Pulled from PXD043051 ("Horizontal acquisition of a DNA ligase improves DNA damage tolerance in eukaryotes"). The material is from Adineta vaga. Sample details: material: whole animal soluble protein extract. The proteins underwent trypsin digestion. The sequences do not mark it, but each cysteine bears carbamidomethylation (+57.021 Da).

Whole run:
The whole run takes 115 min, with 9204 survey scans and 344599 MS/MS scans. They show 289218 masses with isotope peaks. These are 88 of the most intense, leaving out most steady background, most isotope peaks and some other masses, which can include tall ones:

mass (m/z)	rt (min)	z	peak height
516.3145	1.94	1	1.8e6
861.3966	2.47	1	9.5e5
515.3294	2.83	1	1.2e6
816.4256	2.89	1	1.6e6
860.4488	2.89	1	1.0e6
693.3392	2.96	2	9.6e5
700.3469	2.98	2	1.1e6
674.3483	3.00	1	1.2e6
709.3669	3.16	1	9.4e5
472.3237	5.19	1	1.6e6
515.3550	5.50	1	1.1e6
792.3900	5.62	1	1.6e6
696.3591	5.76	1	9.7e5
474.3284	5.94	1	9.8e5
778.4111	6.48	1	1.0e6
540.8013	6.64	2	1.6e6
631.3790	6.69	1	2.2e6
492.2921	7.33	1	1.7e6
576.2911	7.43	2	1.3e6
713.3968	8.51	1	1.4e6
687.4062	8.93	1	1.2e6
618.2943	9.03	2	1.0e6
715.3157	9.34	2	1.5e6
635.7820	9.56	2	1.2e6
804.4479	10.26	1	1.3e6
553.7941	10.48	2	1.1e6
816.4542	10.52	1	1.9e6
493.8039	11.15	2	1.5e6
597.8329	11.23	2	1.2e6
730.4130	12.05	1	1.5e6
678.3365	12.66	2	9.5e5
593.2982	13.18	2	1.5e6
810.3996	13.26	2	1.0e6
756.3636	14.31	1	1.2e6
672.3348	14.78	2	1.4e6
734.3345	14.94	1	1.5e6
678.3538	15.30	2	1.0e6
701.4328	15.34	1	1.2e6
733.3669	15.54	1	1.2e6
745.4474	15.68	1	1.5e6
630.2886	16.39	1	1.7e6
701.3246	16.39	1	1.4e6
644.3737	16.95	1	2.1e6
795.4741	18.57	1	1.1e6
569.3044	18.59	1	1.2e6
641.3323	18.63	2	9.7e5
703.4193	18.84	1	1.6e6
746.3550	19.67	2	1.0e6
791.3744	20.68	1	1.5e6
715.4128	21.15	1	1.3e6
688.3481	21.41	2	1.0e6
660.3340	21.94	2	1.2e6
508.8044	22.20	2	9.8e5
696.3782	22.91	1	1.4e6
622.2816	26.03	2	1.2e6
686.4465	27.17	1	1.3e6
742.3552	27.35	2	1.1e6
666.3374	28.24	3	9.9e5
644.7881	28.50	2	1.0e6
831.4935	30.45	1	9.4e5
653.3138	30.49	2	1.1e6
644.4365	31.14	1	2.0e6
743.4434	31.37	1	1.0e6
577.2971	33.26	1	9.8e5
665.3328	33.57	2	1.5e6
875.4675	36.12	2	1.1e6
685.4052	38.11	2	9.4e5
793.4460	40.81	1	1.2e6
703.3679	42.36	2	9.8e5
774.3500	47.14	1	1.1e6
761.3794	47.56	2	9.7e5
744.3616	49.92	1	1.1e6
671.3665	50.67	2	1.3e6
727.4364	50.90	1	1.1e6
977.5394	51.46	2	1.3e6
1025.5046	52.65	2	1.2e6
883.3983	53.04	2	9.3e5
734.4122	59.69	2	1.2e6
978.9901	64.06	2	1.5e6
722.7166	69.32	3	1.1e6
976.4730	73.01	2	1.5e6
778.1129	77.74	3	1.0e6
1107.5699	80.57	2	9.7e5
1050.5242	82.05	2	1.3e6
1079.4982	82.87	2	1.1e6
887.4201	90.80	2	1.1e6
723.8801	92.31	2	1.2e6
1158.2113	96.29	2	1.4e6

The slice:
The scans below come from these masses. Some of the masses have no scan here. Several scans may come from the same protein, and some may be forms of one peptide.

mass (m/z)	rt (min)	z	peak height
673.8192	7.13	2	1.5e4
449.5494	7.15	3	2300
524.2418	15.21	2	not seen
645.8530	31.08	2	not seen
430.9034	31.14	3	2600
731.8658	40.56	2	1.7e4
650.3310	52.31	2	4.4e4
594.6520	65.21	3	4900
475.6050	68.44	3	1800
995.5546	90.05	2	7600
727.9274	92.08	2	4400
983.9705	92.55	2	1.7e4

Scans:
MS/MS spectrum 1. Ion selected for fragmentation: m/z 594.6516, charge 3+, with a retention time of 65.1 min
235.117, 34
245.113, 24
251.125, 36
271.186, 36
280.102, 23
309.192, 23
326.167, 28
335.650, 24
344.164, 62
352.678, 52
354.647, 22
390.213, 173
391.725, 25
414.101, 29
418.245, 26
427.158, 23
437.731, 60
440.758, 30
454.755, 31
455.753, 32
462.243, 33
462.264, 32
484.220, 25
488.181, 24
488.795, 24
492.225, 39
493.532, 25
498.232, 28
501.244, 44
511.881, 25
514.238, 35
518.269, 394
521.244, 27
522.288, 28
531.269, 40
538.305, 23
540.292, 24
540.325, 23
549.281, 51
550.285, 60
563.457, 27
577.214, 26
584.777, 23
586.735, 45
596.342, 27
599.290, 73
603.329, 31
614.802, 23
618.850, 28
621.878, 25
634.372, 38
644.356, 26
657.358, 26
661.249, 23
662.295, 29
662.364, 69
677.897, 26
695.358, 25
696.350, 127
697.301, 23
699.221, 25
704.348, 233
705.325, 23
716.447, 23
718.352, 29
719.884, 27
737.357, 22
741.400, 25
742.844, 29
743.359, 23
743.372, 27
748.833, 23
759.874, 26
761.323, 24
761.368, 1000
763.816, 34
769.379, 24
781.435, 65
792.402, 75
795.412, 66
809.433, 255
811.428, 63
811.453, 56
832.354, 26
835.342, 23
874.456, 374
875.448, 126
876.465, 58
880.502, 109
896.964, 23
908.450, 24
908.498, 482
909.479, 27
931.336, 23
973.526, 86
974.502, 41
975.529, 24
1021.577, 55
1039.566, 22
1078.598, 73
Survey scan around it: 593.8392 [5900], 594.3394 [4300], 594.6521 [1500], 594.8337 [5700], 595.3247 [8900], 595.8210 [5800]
Sequences that fit:
  LPHNSLFVLGWQTNR (prob. 99%)
Identified fragments:
PH internal: 235.117
y4-17^2+: 251.125
y5-17^2+: 344.164
y5^2+: 352.678
y3: 390.213
y7^2+: 437.731
b8^2+: 454.755
b4: 462.243
y4-17: 501.244
y4: 518.269
b5-18: 531.269
b5: 549.281
a6: 634.372
b6-18: 644.356
b6: 662.364
PHNSLF internal: 696.350
y5: 704.348
y6-18: 743.359
y6: 761.368
a7: 781.435
b7-17: 792.402
b14-18^2+: 795.412
b7: 809.433
y7: 874.456
a8: 880.502
b8: 908.498
y8: 973.526
b9: 1021.577
b10: 1078.598

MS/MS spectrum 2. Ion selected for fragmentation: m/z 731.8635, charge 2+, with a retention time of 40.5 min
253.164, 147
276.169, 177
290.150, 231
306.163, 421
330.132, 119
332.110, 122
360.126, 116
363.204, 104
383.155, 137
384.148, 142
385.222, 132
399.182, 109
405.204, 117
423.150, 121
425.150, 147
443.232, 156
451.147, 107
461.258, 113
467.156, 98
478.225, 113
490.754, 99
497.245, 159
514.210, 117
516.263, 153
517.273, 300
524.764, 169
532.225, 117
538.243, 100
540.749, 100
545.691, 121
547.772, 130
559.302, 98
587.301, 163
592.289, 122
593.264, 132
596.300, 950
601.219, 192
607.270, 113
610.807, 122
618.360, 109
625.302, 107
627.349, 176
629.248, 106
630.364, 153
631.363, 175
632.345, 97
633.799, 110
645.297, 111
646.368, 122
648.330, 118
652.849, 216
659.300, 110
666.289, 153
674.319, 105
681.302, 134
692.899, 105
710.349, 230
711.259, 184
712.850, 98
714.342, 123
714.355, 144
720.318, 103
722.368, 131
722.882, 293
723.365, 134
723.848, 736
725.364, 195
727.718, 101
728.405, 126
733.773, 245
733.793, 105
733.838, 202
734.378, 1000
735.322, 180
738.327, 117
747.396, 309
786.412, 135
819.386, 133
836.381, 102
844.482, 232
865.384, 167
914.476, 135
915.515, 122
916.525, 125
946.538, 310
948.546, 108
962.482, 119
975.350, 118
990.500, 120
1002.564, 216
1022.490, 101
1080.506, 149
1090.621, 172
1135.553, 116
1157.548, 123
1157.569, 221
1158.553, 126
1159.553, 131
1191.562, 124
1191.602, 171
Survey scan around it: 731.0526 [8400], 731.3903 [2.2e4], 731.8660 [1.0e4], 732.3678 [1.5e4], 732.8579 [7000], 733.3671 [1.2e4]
Sequences that fit:
  LRDEITWNEMR (prob. 90%)
Identified fragments:
b2-17: 253.164
y2: 306.163
b3: 385.222
b4-17: 497.245
y4-17: 532.225
b5: 627.349
b6: 728.405
y5: 735.322
y6: 836.381
b7: 914.476
b9: 1157.548
b9 isotope: 1158.553
b9 2nd isotope: 1159.553

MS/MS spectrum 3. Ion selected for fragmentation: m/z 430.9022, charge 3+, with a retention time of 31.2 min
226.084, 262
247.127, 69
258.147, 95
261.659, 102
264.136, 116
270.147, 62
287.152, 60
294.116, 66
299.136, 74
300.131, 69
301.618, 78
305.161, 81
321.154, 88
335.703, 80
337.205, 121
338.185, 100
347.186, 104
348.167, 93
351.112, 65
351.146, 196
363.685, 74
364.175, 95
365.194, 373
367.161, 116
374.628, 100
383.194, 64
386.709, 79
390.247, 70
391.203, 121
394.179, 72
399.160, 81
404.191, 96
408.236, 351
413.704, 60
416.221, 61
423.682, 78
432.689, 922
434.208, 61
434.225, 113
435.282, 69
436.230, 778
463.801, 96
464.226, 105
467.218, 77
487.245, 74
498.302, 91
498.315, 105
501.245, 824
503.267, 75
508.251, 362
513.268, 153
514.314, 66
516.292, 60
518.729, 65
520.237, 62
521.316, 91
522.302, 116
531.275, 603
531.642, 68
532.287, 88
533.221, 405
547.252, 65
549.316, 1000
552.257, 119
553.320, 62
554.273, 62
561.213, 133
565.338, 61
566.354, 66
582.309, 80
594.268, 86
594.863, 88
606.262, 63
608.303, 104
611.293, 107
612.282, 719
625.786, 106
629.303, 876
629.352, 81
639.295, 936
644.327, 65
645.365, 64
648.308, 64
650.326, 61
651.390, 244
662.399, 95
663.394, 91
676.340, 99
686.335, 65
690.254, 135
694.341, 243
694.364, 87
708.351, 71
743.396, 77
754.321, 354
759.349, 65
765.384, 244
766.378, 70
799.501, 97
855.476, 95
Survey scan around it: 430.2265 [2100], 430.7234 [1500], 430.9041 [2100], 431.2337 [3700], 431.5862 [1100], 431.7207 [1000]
Sequences that fit:
  LNHALIQYYR (prob. 99%)
Identified fragments:
y2-17: 321.154
y2: 338.185
b3-18: 347.186
b3-17: 348.167
b3: 365.194
a4: 408.236
b4: 436.230
y3: 501.245
a5: 521.316
y8^2+: 532.287
b5: 549.316
y4-18: 611.293
y4-17: 612.282
y4: 629.303
b6-17: 645.365
b6: 662.399
y6: 855.476

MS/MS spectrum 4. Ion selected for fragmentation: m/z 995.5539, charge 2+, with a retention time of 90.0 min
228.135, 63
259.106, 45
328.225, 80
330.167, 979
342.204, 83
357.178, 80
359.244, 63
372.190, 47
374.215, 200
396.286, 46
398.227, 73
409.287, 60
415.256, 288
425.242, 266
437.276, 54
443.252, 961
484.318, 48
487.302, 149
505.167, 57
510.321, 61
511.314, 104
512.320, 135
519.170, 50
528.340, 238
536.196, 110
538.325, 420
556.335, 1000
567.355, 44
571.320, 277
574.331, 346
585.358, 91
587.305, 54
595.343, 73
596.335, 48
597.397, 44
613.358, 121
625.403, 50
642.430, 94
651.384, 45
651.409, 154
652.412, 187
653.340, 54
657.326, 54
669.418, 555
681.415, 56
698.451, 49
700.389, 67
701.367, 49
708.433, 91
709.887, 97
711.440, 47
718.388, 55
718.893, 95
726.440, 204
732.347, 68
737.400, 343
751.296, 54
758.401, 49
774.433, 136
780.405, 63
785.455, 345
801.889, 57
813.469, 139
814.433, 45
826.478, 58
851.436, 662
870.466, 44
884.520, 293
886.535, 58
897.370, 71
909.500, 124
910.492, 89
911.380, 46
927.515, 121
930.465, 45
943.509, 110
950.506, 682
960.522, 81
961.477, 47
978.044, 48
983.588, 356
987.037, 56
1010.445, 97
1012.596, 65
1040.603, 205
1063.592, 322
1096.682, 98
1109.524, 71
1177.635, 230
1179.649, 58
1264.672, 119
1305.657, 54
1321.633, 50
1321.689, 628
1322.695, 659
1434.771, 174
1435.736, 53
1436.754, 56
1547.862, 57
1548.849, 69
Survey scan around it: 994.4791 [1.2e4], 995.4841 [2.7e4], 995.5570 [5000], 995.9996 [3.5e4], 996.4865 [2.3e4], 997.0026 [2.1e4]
Sequences that fit:
  TLDILLGSNIVNYSLGAAR (prob. 99%)
Identified fragments:
NI internal: 228.135
GSN internal: 259.106
b3: 330.167
LDI internal: 342.204
LGSN internal: 372.190
y4: 374.215
a4: 415.256
b4-18: 425.242
b4: 443.252
y5: 487.302
a5: 528.340
b5-18: 538.325
b5: 556.335
y6: 574.331
b6-18: 651.409
b6: 669.418
a7: 698.451
b7-18: 708.433
b7: 726.440
y7: 737.400
y15^2+: 774.433
b8: 813.469
y8: 851.436
b9-18: 909.500
b9-17: 910.492
b9: 927.515
y9: 950.506
parent-17^2+: 987.037
b10: 1040.603
y10: 1063.592
y11: 1177.635
y12: 1264.672
y13: 1321.689
y13 isotope: 1322.695
y14: 1434.771
y15: 1547.862

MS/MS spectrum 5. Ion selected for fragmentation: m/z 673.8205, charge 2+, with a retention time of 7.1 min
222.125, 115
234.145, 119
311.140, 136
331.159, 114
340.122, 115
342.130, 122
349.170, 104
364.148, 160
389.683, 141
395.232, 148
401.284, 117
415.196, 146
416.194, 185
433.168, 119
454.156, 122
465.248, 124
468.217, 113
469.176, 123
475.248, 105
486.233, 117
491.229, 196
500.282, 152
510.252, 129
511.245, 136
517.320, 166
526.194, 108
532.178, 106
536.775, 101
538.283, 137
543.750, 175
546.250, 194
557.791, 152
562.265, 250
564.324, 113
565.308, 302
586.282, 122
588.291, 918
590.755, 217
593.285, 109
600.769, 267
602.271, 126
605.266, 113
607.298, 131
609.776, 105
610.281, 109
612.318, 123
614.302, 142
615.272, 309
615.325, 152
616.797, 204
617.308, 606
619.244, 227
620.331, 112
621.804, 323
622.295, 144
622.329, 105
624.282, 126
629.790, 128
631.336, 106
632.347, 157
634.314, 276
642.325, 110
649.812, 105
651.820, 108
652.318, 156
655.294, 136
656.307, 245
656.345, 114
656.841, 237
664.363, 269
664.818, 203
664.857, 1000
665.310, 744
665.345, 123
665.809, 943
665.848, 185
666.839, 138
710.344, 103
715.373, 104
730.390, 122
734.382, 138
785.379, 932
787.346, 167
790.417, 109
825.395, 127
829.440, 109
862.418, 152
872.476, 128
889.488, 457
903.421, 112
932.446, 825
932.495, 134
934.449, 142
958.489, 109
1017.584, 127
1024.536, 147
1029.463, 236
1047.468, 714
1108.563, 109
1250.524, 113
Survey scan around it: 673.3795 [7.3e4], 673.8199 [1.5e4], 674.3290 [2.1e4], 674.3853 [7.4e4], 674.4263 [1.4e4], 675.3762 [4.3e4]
Sequences that fit:
  NGKDFIGEHSDK (prob. 99%)
Identified fragments:
y3-18: 331.159
y3: 349.170
b4: 415.196
y4-18: 468.217
y4: 486.233
b9-17^2+: 491.229
b5: 562.265
y10^2+: 588.291
b11^2+: 600.769
y5: 615.272
y11^2+: 616.797
parent-18^2+: 664.818
parent-17^2+: 665.310
parent-17^2+ isotope: 665.809
y7: 785.379
y8: 932.446
y9-18: 1029.463
y9: 1047.468

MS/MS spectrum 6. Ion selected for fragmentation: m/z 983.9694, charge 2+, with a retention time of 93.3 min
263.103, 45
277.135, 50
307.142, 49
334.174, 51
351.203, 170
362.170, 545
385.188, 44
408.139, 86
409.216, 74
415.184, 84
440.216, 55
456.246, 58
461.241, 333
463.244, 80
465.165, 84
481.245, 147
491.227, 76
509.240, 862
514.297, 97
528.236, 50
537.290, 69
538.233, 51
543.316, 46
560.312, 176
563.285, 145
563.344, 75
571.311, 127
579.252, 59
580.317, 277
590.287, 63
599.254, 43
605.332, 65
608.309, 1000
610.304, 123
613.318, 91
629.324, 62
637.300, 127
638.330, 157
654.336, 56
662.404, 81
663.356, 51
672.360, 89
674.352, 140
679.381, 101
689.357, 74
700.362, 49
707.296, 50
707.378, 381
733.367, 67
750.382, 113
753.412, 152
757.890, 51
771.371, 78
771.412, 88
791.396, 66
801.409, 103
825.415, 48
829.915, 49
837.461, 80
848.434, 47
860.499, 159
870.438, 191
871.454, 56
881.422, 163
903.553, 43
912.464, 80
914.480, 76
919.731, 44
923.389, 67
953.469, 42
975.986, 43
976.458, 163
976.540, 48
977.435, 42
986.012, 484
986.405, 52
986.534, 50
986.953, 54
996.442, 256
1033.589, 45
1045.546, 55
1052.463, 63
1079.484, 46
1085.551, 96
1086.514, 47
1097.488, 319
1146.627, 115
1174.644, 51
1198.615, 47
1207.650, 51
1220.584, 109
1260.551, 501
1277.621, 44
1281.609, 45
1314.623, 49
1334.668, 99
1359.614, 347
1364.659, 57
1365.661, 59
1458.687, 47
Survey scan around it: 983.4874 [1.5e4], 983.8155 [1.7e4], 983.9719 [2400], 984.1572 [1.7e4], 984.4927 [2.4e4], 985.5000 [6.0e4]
Sequences that fit: no confident match

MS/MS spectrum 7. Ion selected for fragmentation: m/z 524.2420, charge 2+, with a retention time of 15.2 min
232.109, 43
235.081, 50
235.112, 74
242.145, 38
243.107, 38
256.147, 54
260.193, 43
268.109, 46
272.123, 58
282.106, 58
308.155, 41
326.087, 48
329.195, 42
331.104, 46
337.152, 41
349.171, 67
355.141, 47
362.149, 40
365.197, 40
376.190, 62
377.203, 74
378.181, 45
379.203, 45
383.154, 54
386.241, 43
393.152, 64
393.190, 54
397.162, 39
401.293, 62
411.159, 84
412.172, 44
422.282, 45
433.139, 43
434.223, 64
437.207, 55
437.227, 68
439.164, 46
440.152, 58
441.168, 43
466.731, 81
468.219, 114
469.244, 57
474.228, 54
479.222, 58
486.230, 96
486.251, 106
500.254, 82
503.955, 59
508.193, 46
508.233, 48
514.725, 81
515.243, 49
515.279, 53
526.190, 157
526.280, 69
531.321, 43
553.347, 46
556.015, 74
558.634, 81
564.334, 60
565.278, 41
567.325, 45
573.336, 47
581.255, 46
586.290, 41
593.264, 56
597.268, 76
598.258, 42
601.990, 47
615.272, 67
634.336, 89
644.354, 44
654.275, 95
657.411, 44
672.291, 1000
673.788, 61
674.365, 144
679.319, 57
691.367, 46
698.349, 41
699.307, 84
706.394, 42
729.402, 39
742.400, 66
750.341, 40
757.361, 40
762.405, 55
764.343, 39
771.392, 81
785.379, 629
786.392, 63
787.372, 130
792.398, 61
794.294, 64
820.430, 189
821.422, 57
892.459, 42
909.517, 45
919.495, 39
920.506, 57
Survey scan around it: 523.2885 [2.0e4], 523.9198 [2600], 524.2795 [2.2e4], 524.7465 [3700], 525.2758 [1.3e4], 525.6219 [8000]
Against scan 5, this peptide measures about 299.16 Da lighter. Recurring here: that scan's y3, y4, y5 and y7.
Sequences that fit:
  DFIGEHSDK (prob. 99%)
Identified fragments:
a2: 235.112
y3: 349.171
b3: 376.190
y7^2+: 393.190
GEHS internal: 411.159
y8^2+: 466.731
y4-18: 468.219
y4: 486.230
parent-18^2+: 515.243
y5-18: 597.268
y5: 615.272
y6-18: 654.275
y6: 672.291
b6: 699.307
y7: 785.379

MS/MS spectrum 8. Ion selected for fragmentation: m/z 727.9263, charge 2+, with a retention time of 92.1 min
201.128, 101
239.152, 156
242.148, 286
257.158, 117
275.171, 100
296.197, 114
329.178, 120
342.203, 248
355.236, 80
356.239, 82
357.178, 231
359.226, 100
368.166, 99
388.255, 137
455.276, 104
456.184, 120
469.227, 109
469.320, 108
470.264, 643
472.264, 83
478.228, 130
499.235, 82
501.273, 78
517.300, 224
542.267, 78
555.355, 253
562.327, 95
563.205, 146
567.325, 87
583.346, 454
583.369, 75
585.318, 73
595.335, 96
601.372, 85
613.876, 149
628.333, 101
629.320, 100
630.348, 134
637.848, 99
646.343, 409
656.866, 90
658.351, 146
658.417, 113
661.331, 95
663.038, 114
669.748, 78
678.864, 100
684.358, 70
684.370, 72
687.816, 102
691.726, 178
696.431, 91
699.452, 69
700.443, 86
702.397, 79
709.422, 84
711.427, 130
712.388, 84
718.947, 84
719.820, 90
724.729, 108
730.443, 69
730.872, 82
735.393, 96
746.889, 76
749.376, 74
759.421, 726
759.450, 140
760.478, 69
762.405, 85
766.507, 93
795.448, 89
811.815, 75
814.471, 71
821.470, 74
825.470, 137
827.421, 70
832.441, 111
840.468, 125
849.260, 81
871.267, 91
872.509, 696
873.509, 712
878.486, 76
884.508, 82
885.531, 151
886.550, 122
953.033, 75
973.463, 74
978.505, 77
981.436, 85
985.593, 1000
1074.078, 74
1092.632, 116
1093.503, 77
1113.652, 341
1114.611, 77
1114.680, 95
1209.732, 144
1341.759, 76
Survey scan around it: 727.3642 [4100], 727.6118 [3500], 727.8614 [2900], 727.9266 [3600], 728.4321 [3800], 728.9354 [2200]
Sequences that fit:
  IDIQLILEEIQK (prob. 99%)
Identified fragments:
y2: 275.171
b3: 342.203
IQL internal: 355.236
DIQ internal: 357.178
y3: 388.255
b4: 470.264
y4: 517.300
a5: 555.355
b5: 583.346
y10^2+: 613.876
y5-18: 628.333
y5-17: 629.320
y5: 646.343
b6: 696.431
y6: 759.421
y7: 872.509
y7 isotope: 873.509
y8: 985.593
y9: 1113.652
y11: 1341.759

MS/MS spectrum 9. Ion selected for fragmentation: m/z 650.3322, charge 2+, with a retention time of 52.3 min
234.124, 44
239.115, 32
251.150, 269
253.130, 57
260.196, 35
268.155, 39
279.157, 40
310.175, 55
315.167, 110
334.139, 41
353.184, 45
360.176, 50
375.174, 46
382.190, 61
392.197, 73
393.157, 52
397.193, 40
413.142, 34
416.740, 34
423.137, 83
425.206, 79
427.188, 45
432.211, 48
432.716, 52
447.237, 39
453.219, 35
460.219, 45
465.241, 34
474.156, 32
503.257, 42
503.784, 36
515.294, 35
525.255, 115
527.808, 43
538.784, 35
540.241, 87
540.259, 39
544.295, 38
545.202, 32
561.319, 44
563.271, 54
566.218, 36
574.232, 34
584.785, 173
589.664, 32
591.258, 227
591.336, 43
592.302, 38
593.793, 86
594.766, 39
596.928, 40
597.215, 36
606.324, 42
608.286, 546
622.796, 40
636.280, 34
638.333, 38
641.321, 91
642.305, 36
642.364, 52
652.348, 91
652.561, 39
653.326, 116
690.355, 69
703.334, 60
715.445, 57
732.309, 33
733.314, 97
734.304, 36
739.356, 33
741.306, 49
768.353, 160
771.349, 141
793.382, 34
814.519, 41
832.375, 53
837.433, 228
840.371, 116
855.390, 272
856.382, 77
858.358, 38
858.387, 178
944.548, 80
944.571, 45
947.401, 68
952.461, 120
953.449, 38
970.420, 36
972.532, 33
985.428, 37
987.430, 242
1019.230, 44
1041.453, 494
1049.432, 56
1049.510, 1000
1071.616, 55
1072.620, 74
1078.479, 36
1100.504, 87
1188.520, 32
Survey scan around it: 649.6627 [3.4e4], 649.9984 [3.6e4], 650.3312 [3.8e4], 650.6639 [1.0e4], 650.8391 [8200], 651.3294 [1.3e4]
Sequences that fit:
  IHPDFELCLR (prob. 95%)
Identified fragments:
b2: 251.150
y8^2+: 525.255
y4-17: 544.295
y4: 561.319
b9^2+: 563.271
y9-18^2+: 584.785
y9^2+: 593.793
parent-18^2+: 641.321
y5: 690.355
y6: 837.433
y7: 952.461
y8: 1049.510
Further peaks fit a co-eluting peptide: LFGESDIDSYR (2+, m/z 651.31): y4 540.241, y5 653.326, y6 768.353, y7 855.390, y9 1041.453, y10 1188.520

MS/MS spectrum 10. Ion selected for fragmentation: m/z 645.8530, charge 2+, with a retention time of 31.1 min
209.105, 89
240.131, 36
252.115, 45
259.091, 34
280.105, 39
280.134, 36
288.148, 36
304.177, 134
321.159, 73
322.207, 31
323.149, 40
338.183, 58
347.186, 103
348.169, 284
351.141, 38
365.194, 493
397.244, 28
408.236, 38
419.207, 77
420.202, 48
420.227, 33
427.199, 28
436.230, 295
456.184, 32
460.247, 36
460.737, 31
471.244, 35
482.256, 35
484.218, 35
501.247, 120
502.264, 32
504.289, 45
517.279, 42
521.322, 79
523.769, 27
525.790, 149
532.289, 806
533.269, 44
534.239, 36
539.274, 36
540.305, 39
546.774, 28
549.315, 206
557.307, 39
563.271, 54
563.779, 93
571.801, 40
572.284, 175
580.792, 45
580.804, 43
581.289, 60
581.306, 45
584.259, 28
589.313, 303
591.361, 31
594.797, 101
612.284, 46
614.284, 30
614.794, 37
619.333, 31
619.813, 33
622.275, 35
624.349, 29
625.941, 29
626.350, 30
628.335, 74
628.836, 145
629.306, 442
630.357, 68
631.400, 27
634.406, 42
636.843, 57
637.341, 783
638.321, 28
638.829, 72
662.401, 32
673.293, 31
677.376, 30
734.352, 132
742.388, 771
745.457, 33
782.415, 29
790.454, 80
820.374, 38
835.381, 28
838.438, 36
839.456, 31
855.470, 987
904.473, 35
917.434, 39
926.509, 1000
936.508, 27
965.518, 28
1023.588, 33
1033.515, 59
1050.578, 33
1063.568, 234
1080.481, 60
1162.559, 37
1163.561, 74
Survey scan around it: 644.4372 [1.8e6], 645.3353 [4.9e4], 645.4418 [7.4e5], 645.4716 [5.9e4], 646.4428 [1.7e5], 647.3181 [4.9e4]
The same neutral mass as scan 3, at another charge and at about the same time. Shared peaks include scan 3's b4, b5, b6, y2, y3, y4, y6 and y8^2+.
Sequences that fit:
  LNHALIQYYR (prob. 99%)
Identified fragments:
HA internal: 209.105
y2-17: 321.159
NHA internal: 323.149
y2: 338.183
b3-18: 347.186
b3-17: 348.169
b3: 365.194
a4: 408.236
b4-17: 419.207
b4: 436.230
y3-17: 484.218
y3: 501.247
a5: 521.322
y8-17^2+: 523.769
y8^2+: 532.289
b5: 549.315
y9-17^2+: 580.792
y9-17^2+ isotope: 581.289
y9^2+: 589.313
y4-17: 612.284
y4: 629.306
a6: 634.406
parent-18^2+: 636.843
parent-17^2+: 637.341
b6: 662.401
y5: 742.388
b7: 790.454
y6-17: 838.438
y6: 855.470
y7: 926.509
y8: 1063.568

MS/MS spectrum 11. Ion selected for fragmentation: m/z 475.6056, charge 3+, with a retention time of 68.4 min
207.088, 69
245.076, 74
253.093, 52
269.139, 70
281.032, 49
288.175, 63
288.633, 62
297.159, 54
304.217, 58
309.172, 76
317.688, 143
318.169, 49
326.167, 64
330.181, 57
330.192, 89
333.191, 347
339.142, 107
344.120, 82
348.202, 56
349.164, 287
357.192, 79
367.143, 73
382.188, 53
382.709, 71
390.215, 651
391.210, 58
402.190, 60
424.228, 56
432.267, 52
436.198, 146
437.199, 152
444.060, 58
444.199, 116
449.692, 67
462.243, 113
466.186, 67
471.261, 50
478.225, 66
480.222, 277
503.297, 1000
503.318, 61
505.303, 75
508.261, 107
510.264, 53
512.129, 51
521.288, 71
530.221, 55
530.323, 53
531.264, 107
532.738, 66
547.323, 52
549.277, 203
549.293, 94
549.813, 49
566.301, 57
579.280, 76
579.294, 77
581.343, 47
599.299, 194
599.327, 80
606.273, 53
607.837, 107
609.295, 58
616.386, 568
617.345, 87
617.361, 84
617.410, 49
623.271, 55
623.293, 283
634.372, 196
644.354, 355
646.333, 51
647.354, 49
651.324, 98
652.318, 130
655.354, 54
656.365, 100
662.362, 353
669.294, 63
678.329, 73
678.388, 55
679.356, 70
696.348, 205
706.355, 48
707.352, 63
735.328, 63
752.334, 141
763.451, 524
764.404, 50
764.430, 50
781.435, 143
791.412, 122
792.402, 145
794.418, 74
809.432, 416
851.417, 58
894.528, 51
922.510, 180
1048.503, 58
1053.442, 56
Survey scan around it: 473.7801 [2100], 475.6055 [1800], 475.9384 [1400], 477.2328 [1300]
Sequences that fit:
  LPHNSLFILGWK (prob. 99%)
Identified fragments:
b3-18: 330.192
y2: 333.191
HNS internal: 339.142
b3: 348.202
PHN internal: 349.164
LGW internal: 357.192
y3: 390.215
b4: 462.243
y4: 503.297
b5-18: 531.264
b5: 549.277
y10-17^2+: 599.327
y10^2+: 607.837
y5: 616.386
b6-18: 644.354
y11-18^2+: 647.354
y11^2+: 656.365
b6: 662.362
PHNSLF internal: 696.348
y6: 763.451
a7: 781.435
b7-18: 791.412
b7-17: 792.402
b7: 809.432
b8: 922.510

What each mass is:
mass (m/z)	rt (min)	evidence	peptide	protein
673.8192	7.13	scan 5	NGKDFIGEHSDK	Fe2OG dioxygenase domain-containing protein (A0A813SIU9)
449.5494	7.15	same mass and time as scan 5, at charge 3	NGKDFIGEHSDK	Fe2OG dioxygenase domain-containing protein (A0A813SIU9)
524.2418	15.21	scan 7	DFIGEHSDK	Fe2OG dioxygenase domain-containing protein (A0A813SIU9)
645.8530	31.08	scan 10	LNHALIQYYR	Fe2OG dioxygenase domain-containing protein (A0A813SIU9)
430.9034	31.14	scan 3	LNHALIQYYR	Fe2OG dioxygenase domain-containing protein (A0A813SIU9)
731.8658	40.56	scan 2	LRDEITWNEMR	Fe2OG dioxygenase domain-containing protein (A0A813SIU9)
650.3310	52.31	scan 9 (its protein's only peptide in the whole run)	IHPDFELCLR	HD/PDEase domain-containing protein (A0A818KFH3) (rests on one peptide)
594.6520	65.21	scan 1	LPHNSLFVLGWQTNR	Fe2OG dioxygenase domain-containing protein (A0A813SIU9)
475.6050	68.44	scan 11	LPHNSLFILGWK	a variant or close relative of Fe2OG dioxygenase domain-containing protein (A0A813SIU9)
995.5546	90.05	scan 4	TLDILLGSNIVNYSLGAAR	a variant or close relative of Fe2OG dioxygenase domain-containing protein (A0A813SIU9)
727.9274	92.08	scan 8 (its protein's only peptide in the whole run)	IDIQLILEEIQK	Proton-coupled zinc antiporter SLC30A9, mitochondrial (A0A814E3W3) (rests on one peptide)
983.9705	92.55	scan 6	unassigned	-

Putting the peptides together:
- Scans 1, 2, 3, 4, 5, 7, 10 and 11: 7 peptides of Fe2OG dioxygenase domain-containing protein (BJG266_LOCUS1055, A0A813SIU9, Adineta steineri) or of its close relatives.